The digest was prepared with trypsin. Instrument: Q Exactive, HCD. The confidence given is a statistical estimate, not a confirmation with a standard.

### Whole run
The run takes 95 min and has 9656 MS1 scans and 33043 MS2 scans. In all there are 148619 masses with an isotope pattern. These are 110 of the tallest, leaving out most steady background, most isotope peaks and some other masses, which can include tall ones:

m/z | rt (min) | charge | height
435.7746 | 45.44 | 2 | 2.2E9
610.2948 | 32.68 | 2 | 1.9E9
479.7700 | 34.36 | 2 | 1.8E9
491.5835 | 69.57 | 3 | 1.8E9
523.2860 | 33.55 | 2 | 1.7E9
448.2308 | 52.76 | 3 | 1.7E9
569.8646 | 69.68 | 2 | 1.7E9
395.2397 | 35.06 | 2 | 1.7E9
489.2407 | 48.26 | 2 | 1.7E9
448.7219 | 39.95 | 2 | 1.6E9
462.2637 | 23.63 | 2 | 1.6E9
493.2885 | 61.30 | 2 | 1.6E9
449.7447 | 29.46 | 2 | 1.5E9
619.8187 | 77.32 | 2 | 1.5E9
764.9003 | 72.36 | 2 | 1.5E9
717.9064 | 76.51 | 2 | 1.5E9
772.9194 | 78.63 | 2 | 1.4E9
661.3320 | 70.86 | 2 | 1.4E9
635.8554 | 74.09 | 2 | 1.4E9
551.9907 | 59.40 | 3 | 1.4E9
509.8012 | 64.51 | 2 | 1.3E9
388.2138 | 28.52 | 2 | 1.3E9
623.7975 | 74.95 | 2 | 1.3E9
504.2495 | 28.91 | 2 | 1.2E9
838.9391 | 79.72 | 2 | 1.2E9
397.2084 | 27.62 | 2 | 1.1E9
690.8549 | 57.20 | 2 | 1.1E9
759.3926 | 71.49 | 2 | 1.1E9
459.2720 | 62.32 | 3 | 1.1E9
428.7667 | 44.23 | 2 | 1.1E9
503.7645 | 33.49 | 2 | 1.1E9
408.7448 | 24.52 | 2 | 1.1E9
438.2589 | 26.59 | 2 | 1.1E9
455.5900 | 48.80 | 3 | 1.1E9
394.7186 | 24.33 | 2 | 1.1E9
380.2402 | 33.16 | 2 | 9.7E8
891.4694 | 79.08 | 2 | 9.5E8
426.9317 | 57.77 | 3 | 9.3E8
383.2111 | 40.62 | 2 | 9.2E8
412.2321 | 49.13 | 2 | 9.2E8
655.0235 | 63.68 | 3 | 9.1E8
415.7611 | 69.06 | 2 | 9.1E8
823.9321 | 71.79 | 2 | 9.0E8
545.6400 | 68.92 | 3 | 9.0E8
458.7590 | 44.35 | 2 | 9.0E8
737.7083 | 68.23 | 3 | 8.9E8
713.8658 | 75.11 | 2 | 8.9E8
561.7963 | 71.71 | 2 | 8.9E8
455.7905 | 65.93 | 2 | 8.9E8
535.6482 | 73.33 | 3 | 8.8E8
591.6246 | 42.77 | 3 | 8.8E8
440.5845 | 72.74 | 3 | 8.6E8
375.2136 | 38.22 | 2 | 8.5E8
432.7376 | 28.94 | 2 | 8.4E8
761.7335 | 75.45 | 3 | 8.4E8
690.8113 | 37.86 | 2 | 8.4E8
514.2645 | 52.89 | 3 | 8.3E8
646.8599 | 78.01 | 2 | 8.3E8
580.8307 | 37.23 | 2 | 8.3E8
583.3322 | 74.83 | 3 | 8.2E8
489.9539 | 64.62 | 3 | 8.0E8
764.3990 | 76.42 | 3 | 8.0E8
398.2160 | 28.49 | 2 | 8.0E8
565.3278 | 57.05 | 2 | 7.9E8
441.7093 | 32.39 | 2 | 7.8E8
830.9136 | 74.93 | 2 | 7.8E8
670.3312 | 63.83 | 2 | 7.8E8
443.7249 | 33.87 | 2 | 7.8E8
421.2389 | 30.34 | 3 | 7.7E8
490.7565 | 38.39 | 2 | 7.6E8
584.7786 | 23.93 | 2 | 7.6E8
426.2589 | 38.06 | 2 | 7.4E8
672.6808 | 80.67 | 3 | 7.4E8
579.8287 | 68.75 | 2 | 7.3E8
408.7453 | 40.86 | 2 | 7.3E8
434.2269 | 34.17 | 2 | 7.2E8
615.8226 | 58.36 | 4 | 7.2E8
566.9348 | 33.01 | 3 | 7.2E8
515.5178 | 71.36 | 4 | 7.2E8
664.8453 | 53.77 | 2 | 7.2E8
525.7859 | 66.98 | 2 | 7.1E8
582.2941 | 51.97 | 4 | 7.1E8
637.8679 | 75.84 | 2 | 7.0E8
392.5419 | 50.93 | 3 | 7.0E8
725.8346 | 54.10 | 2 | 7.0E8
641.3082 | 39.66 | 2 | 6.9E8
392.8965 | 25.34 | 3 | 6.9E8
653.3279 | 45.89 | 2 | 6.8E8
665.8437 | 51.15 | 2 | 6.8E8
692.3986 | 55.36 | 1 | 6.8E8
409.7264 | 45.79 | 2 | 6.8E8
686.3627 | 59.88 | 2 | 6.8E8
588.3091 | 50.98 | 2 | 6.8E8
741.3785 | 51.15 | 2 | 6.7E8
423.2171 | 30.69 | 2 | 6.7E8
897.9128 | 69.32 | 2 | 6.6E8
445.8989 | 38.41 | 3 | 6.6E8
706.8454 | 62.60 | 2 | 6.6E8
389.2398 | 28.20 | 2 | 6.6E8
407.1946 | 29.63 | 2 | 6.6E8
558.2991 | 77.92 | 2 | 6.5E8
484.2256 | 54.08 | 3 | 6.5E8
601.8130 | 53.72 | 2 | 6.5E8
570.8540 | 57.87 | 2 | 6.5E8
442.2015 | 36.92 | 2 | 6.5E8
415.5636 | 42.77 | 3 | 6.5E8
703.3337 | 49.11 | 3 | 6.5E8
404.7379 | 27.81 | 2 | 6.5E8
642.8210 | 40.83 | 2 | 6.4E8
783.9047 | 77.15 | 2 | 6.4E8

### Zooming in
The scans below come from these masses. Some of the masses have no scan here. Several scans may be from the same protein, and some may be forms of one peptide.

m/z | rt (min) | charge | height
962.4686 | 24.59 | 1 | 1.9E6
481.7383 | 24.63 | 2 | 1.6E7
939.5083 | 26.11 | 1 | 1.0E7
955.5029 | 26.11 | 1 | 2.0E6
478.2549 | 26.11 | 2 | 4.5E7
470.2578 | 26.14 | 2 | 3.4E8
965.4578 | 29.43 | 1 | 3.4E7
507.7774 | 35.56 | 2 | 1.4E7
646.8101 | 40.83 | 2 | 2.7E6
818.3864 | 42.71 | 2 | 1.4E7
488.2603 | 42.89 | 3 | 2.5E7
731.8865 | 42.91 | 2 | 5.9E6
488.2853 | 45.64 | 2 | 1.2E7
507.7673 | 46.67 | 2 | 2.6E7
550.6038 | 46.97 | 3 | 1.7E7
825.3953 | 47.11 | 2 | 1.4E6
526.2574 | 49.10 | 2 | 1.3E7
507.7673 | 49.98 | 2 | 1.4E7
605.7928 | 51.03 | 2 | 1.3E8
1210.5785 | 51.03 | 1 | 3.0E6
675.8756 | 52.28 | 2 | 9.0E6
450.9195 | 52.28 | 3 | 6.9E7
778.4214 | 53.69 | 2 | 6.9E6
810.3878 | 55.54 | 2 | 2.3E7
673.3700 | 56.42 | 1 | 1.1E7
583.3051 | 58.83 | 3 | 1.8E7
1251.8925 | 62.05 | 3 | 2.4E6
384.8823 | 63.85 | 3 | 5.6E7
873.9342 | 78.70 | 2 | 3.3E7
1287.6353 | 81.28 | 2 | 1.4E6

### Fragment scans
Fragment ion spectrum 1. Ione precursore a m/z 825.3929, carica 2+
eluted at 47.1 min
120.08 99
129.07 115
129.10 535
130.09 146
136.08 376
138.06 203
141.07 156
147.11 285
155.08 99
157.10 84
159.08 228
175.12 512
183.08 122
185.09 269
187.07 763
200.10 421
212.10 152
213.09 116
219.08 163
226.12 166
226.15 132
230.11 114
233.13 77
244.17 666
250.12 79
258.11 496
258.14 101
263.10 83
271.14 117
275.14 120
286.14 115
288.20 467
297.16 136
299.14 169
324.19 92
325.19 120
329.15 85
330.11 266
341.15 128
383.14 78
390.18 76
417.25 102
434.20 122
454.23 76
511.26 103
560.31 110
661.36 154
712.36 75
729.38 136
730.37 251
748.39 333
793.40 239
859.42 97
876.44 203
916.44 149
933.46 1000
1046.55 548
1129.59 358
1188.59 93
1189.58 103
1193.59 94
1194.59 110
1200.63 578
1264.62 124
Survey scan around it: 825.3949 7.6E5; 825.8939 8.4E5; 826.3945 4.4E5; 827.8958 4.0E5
Fragment annotation:
933.46: y8
187.07: b2
1200.63: y11-64
1046.55: y9
175.12: y1
258.11: b3
288.20: y2
200.10: internal AQ
1129.59: y10-64
748.39: y6
793.40: precursor-64^2
159.08: a2
876.44: y7
219.08: internal AM[+15.9949]
661.36: y5
916.44: y8-17
1264.62: y11
271.14: internal AQA
230.11: a3
1194.59: y10 iso1
560.31: y4
417.25: y3
859.42: y7-17
1193.59: y10
329.15: internal EAQ
Best match: GEAQAM[+15.9949]LGQSTE[+14.0157]ELR
Estimated confidence: 85%
Lower-ranked matches: GEAQAM[+15.9949]LGQSTEE[+14.0157]LR, probability 5%

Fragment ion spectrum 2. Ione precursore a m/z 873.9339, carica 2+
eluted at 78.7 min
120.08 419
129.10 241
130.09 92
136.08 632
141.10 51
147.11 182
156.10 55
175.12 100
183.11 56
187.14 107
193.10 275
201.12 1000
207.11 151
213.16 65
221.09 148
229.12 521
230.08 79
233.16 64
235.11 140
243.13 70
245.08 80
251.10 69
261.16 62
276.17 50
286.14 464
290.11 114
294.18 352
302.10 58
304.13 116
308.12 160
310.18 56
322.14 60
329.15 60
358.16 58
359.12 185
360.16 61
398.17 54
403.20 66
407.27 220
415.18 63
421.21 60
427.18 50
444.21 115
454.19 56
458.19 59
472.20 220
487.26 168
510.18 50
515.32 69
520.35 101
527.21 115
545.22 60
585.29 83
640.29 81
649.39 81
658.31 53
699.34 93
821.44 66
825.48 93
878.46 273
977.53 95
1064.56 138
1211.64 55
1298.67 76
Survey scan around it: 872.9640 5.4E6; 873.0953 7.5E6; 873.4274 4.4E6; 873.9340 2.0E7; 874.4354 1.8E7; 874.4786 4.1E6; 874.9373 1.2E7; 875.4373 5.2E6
Fragment annotation:
201.12: a2
136.08: immonium Y
229.12: b2
286.14: b3
120.08: immonium F
294.18: y2
193.10: internal GY-28
878.46: y8
129.10: y1-18
407.27: y3
359.12: internal GGDE
147.11: y1
308.12: internal GYS
207.11: internal SF-28
221.09: internal GY
235.11: internal SF
1064.56: y10
304.13: internal SFS-18
290.11: internal GYS-18
520.35: y4
977.53: y9
130.09: y1-17
649.39: y5
245.08: internal DE
230.08: internal GGD
1298.67: y12
243.13: internal EI
251.10: internal YS
821.44: y7
233.16: internal IF-28
415.18: internal GDEI
261.16: internal IF
329.15: internal VGGD
421.21: internal IGYS
322.14: internal SFS
358.16: internal DEI
302.10: internal GDE
1211.64: y11
276.17: y2-18
Best match: DIGYSFSVGGDEIIFK
Estimated confidence: 99%
Lower-ranked matches: -

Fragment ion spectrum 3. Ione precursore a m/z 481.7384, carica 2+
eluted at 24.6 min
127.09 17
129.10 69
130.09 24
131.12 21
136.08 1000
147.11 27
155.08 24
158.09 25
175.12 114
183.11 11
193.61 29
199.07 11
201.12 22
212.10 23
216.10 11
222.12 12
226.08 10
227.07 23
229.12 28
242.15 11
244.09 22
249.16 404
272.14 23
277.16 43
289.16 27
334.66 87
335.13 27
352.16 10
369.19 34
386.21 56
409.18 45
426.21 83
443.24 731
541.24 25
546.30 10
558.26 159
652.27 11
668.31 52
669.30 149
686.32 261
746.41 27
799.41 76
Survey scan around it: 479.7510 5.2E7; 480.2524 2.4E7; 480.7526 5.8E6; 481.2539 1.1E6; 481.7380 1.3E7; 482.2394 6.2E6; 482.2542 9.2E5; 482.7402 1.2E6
Fragment annotation:
136.08: immonium Y
443.24: y4
249.16: a2
686.32: y6
558.26: y5
669.30: y6-17
175.12: y1
426.21: y4-17
799.41: y7
386.21: y3
277.16: b2
369.19: y3-17
289.16: y2
541.24: y5-17
158.09: y1-17
155.08: internal GP
272.14: y2-17
212.10: internal PN
244.09: internal QN[+0.9840]
127.09: internal GP-28
222.12: y4^2
242.15: internal LQ
216.10: internal QN[+0.9840]-28
Best match: YLQN[+0.9840]GPNR
Estimated confidence: 99%
Lower-ranked matches: -

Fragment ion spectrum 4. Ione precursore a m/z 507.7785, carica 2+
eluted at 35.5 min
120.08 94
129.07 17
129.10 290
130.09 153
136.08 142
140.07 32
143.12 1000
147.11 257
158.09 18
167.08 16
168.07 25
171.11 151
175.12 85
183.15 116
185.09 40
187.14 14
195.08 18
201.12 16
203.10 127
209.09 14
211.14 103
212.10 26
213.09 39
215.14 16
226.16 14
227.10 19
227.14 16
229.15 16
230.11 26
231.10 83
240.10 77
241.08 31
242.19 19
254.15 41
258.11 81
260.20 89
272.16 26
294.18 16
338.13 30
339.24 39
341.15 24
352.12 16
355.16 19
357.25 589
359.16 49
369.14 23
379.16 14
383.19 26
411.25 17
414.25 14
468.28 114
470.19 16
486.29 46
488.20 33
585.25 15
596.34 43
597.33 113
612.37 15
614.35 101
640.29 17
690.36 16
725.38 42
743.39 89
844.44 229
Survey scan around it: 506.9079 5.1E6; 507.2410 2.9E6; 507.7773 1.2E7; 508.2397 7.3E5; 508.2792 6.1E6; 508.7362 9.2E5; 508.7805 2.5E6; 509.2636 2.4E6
Fragment annotation:
143.12: a2
357.25: y3
129.10: y1-18
147.11: y1
844.44: y7
130.09: y1-17
171.11: b2
203.10: internal TE-28
183.15: internal PL-28
468.28: y4-18
597.33: y5-17
211.14: internal PL
614.35: y5
743.39: y6
260.20: y2
231.10: internal TE
258.11: internal EQ
240.10: internal EQ-18
359.16: internal TEQ
486.29: y4
596.34: y5-18
725.38: y6-18
254.15: b3-18
213.09: internal TE-18
339.24: y3-18
488.20: internal TEQE
230.11: internal EQ-28
272.16: b3
383.19: b4-18
341.15: internal TEQ-18
227.10: internal EP
355.16: internal QEP
242.19: y2-18
640.29: b6-18
215.14: internal IT
209.09: internal EP-18
187.14: internal IT-28
Best match: GITEQEPLK
Estimated confidence: 99%
Lower-ranked matches: -

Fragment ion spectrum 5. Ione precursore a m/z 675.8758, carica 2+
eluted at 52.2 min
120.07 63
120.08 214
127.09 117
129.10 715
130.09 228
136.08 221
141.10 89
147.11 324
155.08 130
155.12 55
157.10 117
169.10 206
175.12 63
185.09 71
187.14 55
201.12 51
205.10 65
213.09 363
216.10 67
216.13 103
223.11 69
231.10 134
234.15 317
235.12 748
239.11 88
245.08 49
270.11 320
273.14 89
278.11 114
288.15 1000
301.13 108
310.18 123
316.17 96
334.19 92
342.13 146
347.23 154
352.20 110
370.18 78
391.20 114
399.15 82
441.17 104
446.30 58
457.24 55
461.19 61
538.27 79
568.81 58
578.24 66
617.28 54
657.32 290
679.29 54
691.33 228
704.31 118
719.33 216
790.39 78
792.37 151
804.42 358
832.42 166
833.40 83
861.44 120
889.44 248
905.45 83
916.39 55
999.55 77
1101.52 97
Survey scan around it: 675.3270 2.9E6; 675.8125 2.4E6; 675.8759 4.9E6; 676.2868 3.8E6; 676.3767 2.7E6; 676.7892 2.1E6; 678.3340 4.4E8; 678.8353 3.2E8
Fragment annotation:
129.10: y1-18
147.11: y1
234.15: y2
130.09: y1-17
136.08: immonium Y
347.23: y3
792.37: b6
352.20: b3
216.13: y2-18
334.19: b3-18
905.45: b7
999.55: y8
568.81: y9^2
446.30: y4
187.14: a2
Best match: ITHYNYLVLSK
Estimated confidence: 99%
Lower-ranked matches: -

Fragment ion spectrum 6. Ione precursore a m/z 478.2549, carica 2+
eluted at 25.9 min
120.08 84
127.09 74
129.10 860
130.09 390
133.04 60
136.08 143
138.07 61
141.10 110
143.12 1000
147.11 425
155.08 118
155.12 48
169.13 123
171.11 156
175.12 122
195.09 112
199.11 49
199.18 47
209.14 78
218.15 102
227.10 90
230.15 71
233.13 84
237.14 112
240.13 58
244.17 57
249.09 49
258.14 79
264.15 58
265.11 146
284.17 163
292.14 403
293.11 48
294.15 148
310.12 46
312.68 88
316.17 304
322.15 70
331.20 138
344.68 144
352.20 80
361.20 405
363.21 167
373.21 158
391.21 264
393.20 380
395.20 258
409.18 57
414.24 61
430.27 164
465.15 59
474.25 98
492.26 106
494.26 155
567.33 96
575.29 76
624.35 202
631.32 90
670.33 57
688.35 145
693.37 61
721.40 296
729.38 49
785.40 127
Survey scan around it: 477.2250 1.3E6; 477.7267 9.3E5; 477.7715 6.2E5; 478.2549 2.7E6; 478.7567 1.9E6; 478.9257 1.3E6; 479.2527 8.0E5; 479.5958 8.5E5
Fragment annotation:
143.12: a2
129.10: y1-18
147.11: y1
361.20: y7-64^2
292.14: internal PGH
130.09: y1-17
393.20: y7^2
316.17: y5^2
721.40: y7-64
391.21: internal VPGH
395.20: y3
624.35: y6-64
430.27: y4-64
284.17: y5-64^2
171.11: b2
494.26: y4
294.15: y2
688.35: y6
344.68: y6^2
331.20: y3-64
785.40: y7
492.26: internal PGHVT
567.33: y5-64
631.32: y5
312.68: y6-64^2
230.15: y2-64
670.33: y6-18
Best match: AVPGHVTM[+15.9949]K
Estimated confidence: 99%
Lower-ranked matches: -

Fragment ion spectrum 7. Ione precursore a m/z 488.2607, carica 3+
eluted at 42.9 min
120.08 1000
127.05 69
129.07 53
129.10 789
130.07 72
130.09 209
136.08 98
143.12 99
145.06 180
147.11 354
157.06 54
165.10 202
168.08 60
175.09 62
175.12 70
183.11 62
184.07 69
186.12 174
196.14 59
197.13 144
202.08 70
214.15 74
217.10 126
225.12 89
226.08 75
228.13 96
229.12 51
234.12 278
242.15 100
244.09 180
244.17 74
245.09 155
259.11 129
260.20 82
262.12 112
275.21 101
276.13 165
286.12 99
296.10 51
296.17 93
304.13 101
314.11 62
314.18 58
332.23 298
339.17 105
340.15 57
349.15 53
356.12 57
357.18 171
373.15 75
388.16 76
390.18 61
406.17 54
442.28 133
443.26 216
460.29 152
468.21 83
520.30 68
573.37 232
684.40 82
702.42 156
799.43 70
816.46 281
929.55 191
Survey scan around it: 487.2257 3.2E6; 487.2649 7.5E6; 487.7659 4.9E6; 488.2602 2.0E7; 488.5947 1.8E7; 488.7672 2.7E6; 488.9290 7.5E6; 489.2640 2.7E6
Fragment annotation:
120.08: immonium F
129.10: y1-18
147.11: y1
332.23: y3
816.46: y7
234.12: internal NF-28
573.37: y5
443.26: y4-17
130.09: y1-17
929.55: y8
145.06: b2
244.09: internal NE
186.12: internal GK
357.18: internal LNE
276.13: internal FQ
702.42: y6
460.29: y4
442.28: y4-18
259.11: b3
262.12: internal NF
339.17: internal LNE-18
275.21: y2
242.15: internal QL
228.13: internal LN
684.40: y6-18
388.16: b4-18
226.08: internal NE-18
214.15: internal QL-28
202.08: internal SN
799.43: y7-17
127.05: b2-18
184.07: internal SN-18
520.30: y9-18^2
390.18: internal NFQ
314.18: internal QGK
406.17: b4
349.15: internal SNF
Best match: GSNFQLNELQGKK
Estimated confidence: 99%
Lower-ranked matches: -

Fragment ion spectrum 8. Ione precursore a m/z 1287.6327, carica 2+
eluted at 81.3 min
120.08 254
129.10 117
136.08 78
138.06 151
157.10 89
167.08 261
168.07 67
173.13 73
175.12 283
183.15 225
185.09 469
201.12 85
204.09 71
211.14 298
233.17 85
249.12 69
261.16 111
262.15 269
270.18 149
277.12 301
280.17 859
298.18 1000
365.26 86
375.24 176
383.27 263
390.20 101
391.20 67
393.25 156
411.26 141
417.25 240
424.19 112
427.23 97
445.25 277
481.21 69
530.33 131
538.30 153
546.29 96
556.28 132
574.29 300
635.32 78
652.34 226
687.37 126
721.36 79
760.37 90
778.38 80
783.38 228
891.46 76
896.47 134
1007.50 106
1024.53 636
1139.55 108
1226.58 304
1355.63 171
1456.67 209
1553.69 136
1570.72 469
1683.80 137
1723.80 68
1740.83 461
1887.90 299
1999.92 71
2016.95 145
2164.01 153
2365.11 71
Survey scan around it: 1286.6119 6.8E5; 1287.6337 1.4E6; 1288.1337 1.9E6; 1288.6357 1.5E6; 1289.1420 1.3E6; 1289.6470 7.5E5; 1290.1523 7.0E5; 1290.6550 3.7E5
Fragment annotation:
298.18: b3
280.17: b3-18
1024.53: y8
1570.72: y13
185.09: internal PS
1740.83: y15
1226.58: y10
277.12: internal FE
574.29: internal PSIFE
1887.90: y16
211.14: b2
175.12: y1
445.25: internal PSIF
262.15: y2
383.27: a4
167.08: internal PS-18
120.08: immonium F
783.38: y6
652.34: y5
183.15: a2
1456.67: y12
375.24: y3
1355.63: y11
393.25: b4-18
538.30: y4
2164.01: y18
270.18: a3
2016.95: y17
411.26: b4
1683.80: y14
1553.69: y13-17
896.47: y7
687.37: b6
424.19: internal FEF
261.16: internal IF
1139.55: y9
1007.50: y8-17
390.20: internal IFE
157.10: internal PS-28
233.17: internal IF-28
201.12: internal SI
721.36: internal PSIFEF
136.08: immonium Y
635.32: y5-17
891.46: b8
173.13: internal SI-28
1999.92: y17-17
249.12: internal FE-28
481.21: internal FEFG
1723.80: y15-17
391.20: internal NYI
Best match: IPSIFEFGINTESDQLMNYISR
Estimated confidence: 99%
Lower-ranked matches: -

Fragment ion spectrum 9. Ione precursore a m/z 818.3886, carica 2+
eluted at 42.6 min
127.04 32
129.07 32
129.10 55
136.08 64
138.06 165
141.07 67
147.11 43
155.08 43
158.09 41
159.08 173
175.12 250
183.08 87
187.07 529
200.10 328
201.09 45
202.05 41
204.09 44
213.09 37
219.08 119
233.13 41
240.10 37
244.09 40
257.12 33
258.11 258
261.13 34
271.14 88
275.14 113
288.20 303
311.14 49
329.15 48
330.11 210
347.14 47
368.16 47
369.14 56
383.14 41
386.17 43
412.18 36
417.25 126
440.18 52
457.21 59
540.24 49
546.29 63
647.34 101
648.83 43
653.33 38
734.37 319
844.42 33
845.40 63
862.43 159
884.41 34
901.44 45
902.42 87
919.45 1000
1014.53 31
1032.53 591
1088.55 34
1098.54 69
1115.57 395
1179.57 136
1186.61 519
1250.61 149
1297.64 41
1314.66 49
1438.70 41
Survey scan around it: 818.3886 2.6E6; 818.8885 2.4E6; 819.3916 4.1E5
Against scan 1, this peptide measures about 14.01 Da lighter. Shared peaks include that scan's b2, b3, y1, y2 and y3. Shifted by that mass: scan 1's y4 to 546.29, y5 to 647.34, y6 to 734.37, y7 to 862.43, y8 to 919.45.
Fragment annotation:
919.45: y8
1032.53: y9
187.07: b2
1186.61: y11-64
1115.57: y10-64
200.10: internal AQ
734.37: y6
288.20: y2
258.11: b3
175.12: y1
159.08: a2
862.43: y7
1250.61: y11
1179.57: y10
417.25: y3
219.08: internal AM[+15.9949]
647.34: y5
271.14: internal AQA
183.08: internal EA-18
845.40: y7-17
546.29: y4
457.21: b5
369.14: b4-17
440.18: b5-17
1314.66: y12-64
540.24: b6-64
368.16: b4-18
347.14: internal QAM[+15.9949]
201.09: internal EA
901.44: y8-18
386.17: b4
233.13: internal M[+15.9949]L-28
158.09: y1-17
653.33: b7-64
240.10: b3-18
261.13: internal M[+15.9949]L
844.42: y7-18
1014.53: y9-18
Best match: GEAQAM[+15.9949]LGQSTEELR
Estimated confidence: 99%
Lower-ranked matches: -

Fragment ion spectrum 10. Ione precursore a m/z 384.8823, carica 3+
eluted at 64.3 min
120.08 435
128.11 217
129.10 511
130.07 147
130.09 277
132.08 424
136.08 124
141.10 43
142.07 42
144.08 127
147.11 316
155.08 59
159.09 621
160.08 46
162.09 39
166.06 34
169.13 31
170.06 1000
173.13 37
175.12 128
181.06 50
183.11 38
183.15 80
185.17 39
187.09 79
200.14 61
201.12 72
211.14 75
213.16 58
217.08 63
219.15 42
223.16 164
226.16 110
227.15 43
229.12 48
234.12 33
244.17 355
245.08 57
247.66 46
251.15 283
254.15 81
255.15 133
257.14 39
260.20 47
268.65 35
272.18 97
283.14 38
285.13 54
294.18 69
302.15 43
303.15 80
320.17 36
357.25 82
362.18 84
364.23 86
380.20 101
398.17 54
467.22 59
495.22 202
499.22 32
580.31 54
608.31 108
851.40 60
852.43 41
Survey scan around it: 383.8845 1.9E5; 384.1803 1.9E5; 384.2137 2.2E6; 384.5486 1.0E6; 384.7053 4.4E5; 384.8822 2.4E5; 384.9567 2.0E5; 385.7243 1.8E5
Fragment annotation:
159.09: immonium W
129.10: y1-18
244.17: y2
147.11: y1
130.09: y1-17
495.22: internal DELH
226.16: y2-18
272.18: a2
364.23: internal LHL
357.25: y3
247.66: y4^2
Best match: WIDELHLPK picked at isotope +2
Estimated confidence: 99%
Lower-ranked matches: -

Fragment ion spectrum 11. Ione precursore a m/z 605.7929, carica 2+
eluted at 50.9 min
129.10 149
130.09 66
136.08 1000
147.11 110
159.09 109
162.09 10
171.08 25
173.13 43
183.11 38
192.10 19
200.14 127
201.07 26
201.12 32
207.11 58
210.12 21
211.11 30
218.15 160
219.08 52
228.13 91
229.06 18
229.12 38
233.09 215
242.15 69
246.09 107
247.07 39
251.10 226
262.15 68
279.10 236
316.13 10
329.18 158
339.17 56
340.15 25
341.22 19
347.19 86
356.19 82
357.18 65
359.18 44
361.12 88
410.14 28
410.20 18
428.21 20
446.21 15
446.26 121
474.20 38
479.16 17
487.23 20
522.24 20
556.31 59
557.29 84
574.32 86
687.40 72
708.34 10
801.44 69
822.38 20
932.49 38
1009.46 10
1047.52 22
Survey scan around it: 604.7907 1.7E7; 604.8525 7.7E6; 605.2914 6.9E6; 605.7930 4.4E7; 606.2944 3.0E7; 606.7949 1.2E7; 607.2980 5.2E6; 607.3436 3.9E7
Fragment annotation:
136.08: immonium Y
279.10: b2
251.10: a2
218.15: y2
329.18: y3-18
129.10: y1-18
200.14: y2-18
446.26: y4
147.11: y1
246.09: internal MN
228.13: internal NI
361.12: internal DMN
347.19: y3
574.32: y5
557.29: y5-17
356.19: internal NIQ
687.40: y6
801.44: y7
242.15: internal IQ
130.09: y1-17
357.18: internal QVE
556.31: y5-18
339.17: internal QVE-18
219.08: internal DM-28
359.18: internal MNI
247.07: internal DM
229.12: internal VE
932.49: y8
474.20: internal DMNI
201.12: y2-17
211.11: internal VE-18
410.14: b3
1047.52: y9
487.23: internal MNIQ
428.21: internal QVEA
341.22: internal IQV
Best match: YDMNIQVEAK
Estimated confidence: 99%
Lower-ranked matches: -

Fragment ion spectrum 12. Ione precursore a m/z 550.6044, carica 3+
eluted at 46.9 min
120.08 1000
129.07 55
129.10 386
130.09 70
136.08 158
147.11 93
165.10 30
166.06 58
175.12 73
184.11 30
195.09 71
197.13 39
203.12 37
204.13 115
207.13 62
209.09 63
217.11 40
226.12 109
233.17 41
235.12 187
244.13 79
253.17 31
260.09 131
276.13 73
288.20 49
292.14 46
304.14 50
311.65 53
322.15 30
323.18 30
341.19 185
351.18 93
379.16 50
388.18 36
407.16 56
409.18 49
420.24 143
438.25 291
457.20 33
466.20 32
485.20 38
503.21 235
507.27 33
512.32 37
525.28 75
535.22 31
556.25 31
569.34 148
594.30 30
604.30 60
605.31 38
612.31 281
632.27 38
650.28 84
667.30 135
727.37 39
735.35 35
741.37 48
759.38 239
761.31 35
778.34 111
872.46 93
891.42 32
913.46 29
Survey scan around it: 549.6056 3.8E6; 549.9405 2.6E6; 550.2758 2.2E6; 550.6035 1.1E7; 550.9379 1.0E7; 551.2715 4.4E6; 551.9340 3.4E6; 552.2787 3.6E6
Fragment annotation:
120.08: immonium F
129.10: y1-18
438.25: y4
612.31: y6
759.38: y7
503.21: b5
235.12: internal PH
341.19: y3
420.24: y4-18
260.09: internal SGD
204.13: y2
778.34: b7
226.12: b2-18
872.46: y8
147.11: y1
650.28: b6
244.13: b2
525.28: y5
276.13: internal FQ
195.09: internal HG
130.09: y1-17
407.16: internal SGDF
409.18: internal SSPH
741.37: y7-18
292.14: internal PHG
632.27: b6-18
485.20: b5-18
388.18: b4
761.31: b7-17
507.27: y5-18
891.42: b8
323.18: y3-18
594.30: y6-18
322.15: internal SPH
Best match: DKSGDFQLFSSPHGK
Estimated confidence: 99%
Lower-ranked matches: -

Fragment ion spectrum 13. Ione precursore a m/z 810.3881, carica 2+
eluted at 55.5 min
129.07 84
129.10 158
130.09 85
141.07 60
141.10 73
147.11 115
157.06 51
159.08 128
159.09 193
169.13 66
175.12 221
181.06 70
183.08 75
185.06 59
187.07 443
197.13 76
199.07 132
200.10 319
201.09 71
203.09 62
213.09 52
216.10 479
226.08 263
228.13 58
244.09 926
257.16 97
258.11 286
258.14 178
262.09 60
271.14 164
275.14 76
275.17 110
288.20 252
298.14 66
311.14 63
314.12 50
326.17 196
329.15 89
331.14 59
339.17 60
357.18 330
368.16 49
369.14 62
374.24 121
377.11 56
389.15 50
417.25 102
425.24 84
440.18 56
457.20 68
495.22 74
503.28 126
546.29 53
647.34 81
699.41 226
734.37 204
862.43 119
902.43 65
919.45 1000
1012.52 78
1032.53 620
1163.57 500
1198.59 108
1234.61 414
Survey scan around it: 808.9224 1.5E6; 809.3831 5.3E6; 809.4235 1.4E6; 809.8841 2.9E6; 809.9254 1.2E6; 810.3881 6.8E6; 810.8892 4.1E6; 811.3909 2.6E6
Against scan 9, the neutral mass is about 16.00 Da lighter. Recurring here: that scan's y2, y3, y4, y5, y6, y7, y8 and y9. Moved by the same mass: scan 9's y10 to 1163.57, y11 to 1234.61.
Fragment annotation:
919.45: y8
1032.53: y9
1163.57: y10
216.10: internal QS
187.07: b2
1234.61: y11
200.10: internal AQ
258.11: b3
288.20: y2
175.12: y1
734.37: y6
271.14: internal AQA
159.08: a2
862.43: y7
417.25: y3
329.15: internal EAQ
647.34: y5
183.08: internal EA-18
201.09: internal EA
457.20: b5
902.43: y8-17
311.14: internal EAQ-18
203.09: internal AM
369.14: b4-17
331.14: internal QAM
440.18: b5-17
546.29: y4
368.16: b4-18
Best match: GEAQAMLGQSTEELR
Estimated confidence: 99%
Lower-ranked matches: -

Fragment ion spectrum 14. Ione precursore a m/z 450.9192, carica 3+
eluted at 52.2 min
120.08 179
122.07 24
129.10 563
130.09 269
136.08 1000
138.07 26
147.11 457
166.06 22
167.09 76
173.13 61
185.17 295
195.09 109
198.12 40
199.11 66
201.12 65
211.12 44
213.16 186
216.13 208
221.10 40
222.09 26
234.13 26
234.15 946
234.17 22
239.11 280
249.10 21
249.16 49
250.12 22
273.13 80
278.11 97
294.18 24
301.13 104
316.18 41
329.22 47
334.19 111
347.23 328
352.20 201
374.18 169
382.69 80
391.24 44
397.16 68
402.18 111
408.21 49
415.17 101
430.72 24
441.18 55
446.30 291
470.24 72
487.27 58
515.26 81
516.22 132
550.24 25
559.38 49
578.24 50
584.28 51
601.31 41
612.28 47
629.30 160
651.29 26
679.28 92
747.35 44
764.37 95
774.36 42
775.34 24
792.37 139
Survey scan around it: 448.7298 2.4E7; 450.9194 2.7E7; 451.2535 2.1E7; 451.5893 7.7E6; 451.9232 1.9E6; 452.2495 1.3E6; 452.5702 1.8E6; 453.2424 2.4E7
The same neutral mass as scan 5, at another charge and at about the same time. The peaks in common include that scan's b3, b6, y1, y2, y3 and y4.
Fragment annotation:
136.08: immonium Y
234.15: y2
129.10: y1-18
147.11: y1
347.23: y3
185.17: internal LV-28
446.30: y4
239.11: internal TH
130.09: y1-17
216.13: y2-18
352.20: b3
213.16: internal LV
629.30: b5
792.37: b6
516.22: internal THYN
402.18: internal THY
334.19: b3-18
301.13: internal HY
415.17: internal HYN
278.11: internal YN
764.37: a6
515.26: b4
273.13: internal HY-28
201.12: internal LS
173.13: internal LS-28
487.27: a4
441.18: internal YNY
578.24: internal HYNY
559.38: y5
329.22: y3-18
612.28: b5-17
211.12: internal TH-28
774.36: b6-18
601.31: a5
221.10: internal TH-18
775.34: b6-17
Best match: ITHYNYLVLSK
Estimated confidence: 99%
Lower-ranked matches: -

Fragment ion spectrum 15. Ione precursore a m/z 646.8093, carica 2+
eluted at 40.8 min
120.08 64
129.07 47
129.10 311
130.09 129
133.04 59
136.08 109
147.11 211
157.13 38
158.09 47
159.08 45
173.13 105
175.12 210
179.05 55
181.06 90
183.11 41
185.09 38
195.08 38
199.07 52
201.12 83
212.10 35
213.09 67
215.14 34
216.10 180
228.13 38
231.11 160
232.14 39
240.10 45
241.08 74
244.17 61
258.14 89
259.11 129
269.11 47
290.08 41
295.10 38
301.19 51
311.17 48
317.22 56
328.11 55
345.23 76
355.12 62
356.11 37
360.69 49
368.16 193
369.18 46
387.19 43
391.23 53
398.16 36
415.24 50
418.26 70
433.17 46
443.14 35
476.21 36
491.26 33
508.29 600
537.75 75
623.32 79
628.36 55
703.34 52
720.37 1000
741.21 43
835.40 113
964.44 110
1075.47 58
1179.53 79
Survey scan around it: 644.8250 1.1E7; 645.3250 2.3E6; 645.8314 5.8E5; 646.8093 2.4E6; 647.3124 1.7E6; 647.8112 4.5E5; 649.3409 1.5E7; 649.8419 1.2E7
Fragment annotation:
720.37: y6
508.29: y4
175.12: y1
216.10: internal SQ
835.40: y7
964.44: y8
136.08: immonium Y
173.13: a2
201.12: b2
1179.53: y10
623.32: y5
345.23: y3
537.75: y9-18^2
213.09: internal DP
1075.47: y9-17
328.11: internal DPD
703.34: y6-17
301.19: a3
360.69: y6^2
311.17: b3-18
158.09: y1-17
433.17: internal PDYG
183.11: b2-18
185.09: internal DP-28
491.26: y4-17
Best match: ISQEDPDYGIR
Estimated confidence: 99%
Lower-ranked matches: -

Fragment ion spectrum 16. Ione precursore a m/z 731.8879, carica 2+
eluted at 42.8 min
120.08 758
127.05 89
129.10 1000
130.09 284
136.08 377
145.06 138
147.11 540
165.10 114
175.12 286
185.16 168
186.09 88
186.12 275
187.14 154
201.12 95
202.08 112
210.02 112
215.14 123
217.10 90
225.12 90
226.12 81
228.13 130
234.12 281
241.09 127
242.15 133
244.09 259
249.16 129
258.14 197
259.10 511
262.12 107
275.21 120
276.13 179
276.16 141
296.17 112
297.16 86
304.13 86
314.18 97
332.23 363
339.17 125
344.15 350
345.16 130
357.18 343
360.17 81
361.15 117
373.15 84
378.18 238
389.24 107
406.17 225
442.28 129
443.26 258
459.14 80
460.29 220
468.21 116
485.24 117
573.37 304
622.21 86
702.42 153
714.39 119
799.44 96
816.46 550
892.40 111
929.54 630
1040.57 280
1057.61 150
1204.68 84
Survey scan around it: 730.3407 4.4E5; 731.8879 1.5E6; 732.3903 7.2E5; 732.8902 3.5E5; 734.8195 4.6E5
Same neutral mass as scan 7, in a different charge state and at about the same time. Shared peaks include that scan's y1, y2, y3, y4, y5, y6, y7 and y8.
Fragment annotation:
129.10: y1-18
120.08: immonium F
929.54: y8
816.46: y7
147.11: y1
259.10: b3
332.23: y3
357.18: internal LNE
573.37: y5
130.09: y1-17
234.12: internal NF-28
1040.57: y9-17
186.12: internal GK
244.09: internal NE
443.26: y4-17
378.18: a4
406.17: b4
460.29: y4
702.42: y6
145.06: b2
242.15: internal QL
228.13: internal LN
442.28: y4-18
241.09: b3-18
339.17: internal LNE-18
275.21: y2
485.24: internal QLNE
202.08: internal SN
262.12: internal NF
314.18: internal QGK
799.44: y7-17
127.05: b2-18
186.09: internal QG
1204.68: y10
Best match: GSNFQLNELQGKK
Estimated confidence: 99%
Lower-ranked matches: -

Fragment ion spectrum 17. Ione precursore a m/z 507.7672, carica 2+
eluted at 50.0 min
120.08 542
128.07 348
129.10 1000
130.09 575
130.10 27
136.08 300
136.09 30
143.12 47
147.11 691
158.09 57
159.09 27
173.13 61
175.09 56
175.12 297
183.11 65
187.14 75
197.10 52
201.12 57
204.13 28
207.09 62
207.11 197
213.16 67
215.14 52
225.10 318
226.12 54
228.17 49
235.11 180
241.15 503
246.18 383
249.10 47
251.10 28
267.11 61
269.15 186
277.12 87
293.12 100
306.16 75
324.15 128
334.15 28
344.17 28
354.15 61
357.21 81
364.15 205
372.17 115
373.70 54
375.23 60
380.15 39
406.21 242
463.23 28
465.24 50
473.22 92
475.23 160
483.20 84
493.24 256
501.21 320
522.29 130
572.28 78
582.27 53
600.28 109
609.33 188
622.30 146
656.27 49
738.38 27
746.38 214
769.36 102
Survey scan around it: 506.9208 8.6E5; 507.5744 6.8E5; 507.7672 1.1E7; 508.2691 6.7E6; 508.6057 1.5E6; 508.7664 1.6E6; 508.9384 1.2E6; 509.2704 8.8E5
Fragment annotation:
129.10: y1-18
147.11: y1
130.09: y1-17
120.08: immonium F
241.15: a2
246.18: y2
501.21: internal EHSF
225.10: internal HS
493.24: b4
406.21: b3
746.38: y6
364.15: internal SFE
207.11: internal SF-28
609.33: y5
269.15: b2
235.11: internal SF
475.23: b4-18
622.30: b5-18
522.29: y4
372.17: internal HSF
769.36: b6
357.21: y3-18
207.09: internal HS-18
267.11: internal EH
375.23: y3
373.70: y6^2
197.10: internal HS-28
465.24: a4
228.17: y2-18
249.10: internal EH-18
Best match: [+26.0157]-IEHSFEVK
Estimated confidence: 90%
Lower-ranked matches: -

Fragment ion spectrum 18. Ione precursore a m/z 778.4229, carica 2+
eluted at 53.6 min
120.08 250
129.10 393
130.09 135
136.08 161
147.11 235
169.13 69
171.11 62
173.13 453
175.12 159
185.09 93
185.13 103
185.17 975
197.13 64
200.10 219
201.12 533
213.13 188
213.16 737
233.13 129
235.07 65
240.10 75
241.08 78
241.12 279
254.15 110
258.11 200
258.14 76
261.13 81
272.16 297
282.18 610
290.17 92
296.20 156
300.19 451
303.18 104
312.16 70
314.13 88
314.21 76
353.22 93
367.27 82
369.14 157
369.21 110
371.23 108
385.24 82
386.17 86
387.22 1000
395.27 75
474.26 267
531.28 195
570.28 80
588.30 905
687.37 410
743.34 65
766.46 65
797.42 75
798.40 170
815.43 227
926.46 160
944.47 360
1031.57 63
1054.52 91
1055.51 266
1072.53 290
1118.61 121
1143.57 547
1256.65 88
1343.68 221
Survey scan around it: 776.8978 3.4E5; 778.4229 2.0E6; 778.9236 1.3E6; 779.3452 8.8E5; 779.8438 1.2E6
Fragment annotation:
387.22: y3
185.17: a2
588.30: y6
213.16: b2
282.18: b3-18
1143.57: y11
201.12: internal LS
173.13: internal LS-28
300.19: b3
687.37: y7
129.10: y1-18
944.47: y9
272.16: y2-18
1072.53: y10
241.12: internal PE[+14.0157]
474.26: y4
1055.51: y10-17
147.11: y1
815.43: y8
1343.68: y13
200.10: internal AQ
258.11: internal QE
531.28: y5
213.13: internal PE[+14.0157]-28
798.40: y8-17
926.46: y9-18
296.20: internal LSL-18
130.09: y1-17
369.21: y3-18
185.13: internal LA
185.09: internal SP
290.17: y2
1054.52: y10-18
1256.65: y12
386.17: internal QEQ
570.28: y6-18
314.21: internal LSL
395.27: b4-18
797.42: y8-18
240.10: internal QE-18
Best match: VLSLAQEQVGGSPE[+14.0157]K
Estimated confidence: 90%
Lower-ranked matches: -

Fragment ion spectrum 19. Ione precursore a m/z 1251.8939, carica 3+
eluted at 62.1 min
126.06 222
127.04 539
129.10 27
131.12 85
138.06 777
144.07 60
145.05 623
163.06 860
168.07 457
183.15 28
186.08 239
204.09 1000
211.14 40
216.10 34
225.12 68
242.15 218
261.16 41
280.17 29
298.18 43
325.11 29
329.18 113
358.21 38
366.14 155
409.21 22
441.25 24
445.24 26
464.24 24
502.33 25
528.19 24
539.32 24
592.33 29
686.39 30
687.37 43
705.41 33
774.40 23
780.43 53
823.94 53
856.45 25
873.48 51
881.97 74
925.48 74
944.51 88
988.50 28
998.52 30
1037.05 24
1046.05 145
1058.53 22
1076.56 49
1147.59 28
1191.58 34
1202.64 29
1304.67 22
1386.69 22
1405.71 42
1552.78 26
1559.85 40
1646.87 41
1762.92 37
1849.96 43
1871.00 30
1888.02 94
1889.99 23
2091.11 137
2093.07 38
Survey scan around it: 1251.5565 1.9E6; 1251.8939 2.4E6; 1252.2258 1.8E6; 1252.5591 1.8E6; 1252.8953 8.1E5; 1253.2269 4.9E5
Fragment annotation:
204.09: HexNAc
138.06: HexNAc fragment
168.07: HexNAc-2H2O
186.08: HexNAc-H2O
242.15: b2
366.14: HexHexNAc
1046.05: Y1^2
2091.11: Y1
329.18: b3
1888.02: Y0
944.51: Y0^2
225.12: b2-17
144.07: HexNAc fragment
780.43: y14^2
823.94: y15^2
873.48: y8
298.18: internal SPL
687.37: internal PLFTLD
261.16: y2
1646.87: y15
211.14: internal PL
1559.85: y14
358.21: internal PLF
216.10: internal QS
686.39: b6
998.52: b9-17
280.17: internal SPL-18
1202.64: y11
1147.59: Y2^2
183.15: internal PL-28
988.50: y9
129.10: y1-18
445.24: internal SPLF
856.45: y8-17
502.33: y4
539.32: b5
528.19: Hex2HexNAc
1386.69: b13
409.21: b4-17
Best match: IQSPLFTLDANADIKN[+1864.6342]K picked at isotope +1
Estimated confidence: 90%
Lower-ranked matches: -

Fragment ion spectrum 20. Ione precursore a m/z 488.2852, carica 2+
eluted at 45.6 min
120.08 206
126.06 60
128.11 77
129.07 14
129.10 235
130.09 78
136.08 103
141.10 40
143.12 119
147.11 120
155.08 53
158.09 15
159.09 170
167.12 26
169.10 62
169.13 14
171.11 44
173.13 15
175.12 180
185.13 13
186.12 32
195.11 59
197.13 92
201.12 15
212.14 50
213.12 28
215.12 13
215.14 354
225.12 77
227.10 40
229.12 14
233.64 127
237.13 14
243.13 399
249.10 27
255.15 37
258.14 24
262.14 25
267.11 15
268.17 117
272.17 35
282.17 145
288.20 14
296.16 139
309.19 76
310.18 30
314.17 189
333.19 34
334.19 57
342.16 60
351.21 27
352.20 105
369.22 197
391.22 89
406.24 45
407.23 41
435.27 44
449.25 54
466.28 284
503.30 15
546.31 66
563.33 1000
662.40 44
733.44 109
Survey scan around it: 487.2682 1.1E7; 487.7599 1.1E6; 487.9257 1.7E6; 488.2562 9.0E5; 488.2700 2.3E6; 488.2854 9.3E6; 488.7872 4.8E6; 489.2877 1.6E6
Fragment annotation:
563.33: y5
243.13: b2
215.14: a2
466.28: y4
369.22: y3
314.17: b3
175.12: y1
282.17: y5^2
296.16: b3-18
233.64: y4^2
143.12: internal AV-28
268.17: internal AVP
733.44: y7
352.20: y3-17
197.13: internal VP
225.12: b2-18
546.31: y5-17
195.11: internal PP
449.25: y4-17
662.40: y6
171.11: internal AV
255.15: y2-17
272.17: y2
351.21: y3-18
167.12: internal PP-28
158.09: y1-17
169.13: internal VP-28
185.13: internal LA
Best match: ELAVPPPPR
Estimated confidence: 99%
Lower-ranked matches: -

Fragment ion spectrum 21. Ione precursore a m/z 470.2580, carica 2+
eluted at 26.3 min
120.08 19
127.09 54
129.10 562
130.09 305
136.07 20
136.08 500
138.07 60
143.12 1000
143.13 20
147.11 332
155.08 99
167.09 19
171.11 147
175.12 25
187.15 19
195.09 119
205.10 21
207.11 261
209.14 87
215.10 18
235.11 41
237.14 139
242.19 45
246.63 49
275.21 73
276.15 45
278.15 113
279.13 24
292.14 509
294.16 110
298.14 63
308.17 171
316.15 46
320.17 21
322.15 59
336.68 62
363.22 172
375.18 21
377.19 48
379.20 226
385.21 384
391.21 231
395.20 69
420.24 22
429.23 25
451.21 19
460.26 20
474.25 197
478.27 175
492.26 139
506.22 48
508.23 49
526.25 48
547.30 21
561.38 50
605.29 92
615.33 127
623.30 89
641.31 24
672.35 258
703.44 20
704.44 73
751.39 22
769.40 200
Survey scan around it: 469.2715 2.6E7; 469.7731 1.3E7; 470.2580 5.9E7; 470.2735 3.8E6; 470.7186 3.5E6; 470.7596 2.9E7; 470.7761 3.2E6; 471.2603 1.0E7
Against scan 6, the neutral mass is about 15.99 Da lighter. The peaks in common include that scan's b2 and y1. Moved by the same mass, divided by the ion's charge: that scan's y2 to 278.15, y3 to 379.20, y4 to 478.27, y5 to 615.33, y5^2 to 308.17.
Fragment annotation:
143.12: a2
129.10: y1-18
292.14: internal PGH
385.21: y7^2
147.11: y1
130.09: y1-17
672.35: y6
391.21: internal VPGH
379.20: y3
769.40: y7
478.27: y4
308.17: y5^2
171.11: b2
237.14: internal HV
492.26: internal PGHVT
615.33: y5
195.09: internal GH
278.15: y2
294.16: internal GHV
155.08: internal PG
623.30: internal PGHVTM
209.14: internal HV-28
395.20: internal GHVT
336.68: y6^2
127.09: internal PG-28
751.39: y7-18
460.26: y4-18
167.09: internal GH-28
Best match: AVPGHVTMK
Estimated confidence: 99%
Lower-ranked matches: -

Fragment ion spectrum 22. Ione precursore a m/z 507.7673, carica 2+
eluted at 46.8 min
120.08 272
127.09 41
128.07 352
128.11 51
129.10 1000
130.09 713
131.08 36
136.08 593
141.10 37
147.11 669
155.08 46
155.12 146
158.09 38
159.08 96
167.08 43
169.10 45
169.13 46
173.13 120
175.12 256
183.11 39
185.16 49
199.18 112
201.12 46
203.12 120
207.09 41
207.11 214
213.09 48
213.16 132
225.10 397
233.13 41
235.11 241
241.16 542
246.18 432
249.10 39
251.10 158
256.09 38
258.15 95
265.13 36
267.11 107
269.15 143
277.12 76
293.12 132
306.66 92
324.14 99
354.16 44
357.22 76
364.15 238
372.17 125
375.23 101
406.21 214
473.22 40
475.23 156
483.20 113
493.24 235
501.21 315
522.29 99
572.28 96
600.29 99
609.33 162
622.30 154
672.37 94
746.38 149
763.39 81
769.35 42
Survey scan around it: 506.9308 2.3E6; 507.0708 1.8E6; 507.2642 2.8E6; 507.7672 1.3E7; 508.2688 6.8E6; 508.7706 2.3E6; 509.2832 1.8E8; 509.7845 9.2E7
The same precursor as scan 17, but 3 min earlier. Shared peaks include that scan's b3, b4, b6, y1, y2, y4, y5 and y6.
Fragment annotation:
129.10: y1-18
130.09: y1-17
147.11: y1
241.16: a2
246.18: y2
501.21: internal EHSF
120.08: immonium F
364.15: internal SFE
493.24: b4
406.21: b3
609.33: y5
475.23: b4-18
622.30: b5-18
746.38: y6
269.15: b2
372.17: internal HSF
522.29: y4
357.22: y3-18
354.16: internal HSF-18
769.35: b6
Best match: [+26.0157]-IEHSFEVK
Estimated confidence: 90%
Lower-ranked matches: -

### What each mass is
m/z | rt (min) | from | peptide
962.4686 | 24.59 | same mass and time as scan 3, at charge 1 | YLQN[+0.9840]GPNR
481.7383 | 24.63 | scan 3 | YLQN[+0.9840]GPNR
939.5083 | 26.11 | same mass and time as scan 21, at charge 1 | AVPGHVTMK
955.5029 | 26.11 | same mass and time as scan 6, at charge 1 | AVPGHVTM[+15.9949]K
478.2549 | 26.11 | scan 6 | AVPGHVTM[+15.9949]K
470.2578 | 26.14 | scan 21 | AVPGHVTMK
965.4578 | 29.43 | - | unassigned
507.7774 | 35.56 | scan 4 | GITEQEPLK
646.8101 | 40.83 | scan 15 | ISQEDPDYGIR
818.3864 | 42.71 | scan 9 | GEAQAM[+15.9949]LGQSTEELR
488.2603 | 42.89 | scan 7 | GSNFQLNELQGKK
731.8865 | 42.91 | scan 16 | GSNFQLNELQGKK
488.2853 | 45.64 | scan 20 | ELAVPPPPR
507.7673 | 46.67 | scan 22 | [+26.0157]-IEHSFEVK
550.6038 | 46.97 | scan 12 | DKSGDFQLFSSPHGK
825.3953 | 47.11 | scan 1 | GEAQAM[+15.9949]LGQSTE[+14.0157]ELR (site uncertain)
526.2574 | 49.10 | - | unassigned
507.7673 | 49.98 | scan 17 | [+26.0157]-IEHSFEVK
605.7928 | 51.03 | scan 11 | YDMNIQVEAK
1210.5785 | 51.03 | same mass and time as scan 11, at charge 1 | YDMNIQVEAK
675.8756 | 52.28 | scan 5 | ITHYNYLVLSK
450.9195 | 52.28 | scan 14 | ITHYNYLVLSK
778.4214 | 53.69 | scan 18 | VLSLAQEQVGGSPE[+14.0157]K
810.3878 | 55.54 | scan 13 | GEAQAMLGQSTEELR
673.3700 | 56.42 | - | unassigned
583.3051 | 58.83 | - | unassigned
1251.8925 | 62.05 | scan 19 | IQSPLFTLDANADIKN[+1864.6342]K picked at isotope +1
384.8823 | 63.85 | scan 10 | WIDELHLPK picked at isotope +2
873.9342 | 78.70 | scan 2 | DIGYSFSVGGDEIIFK
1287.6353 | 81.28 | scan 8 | IPSIFEFGINTESDQLMNYISR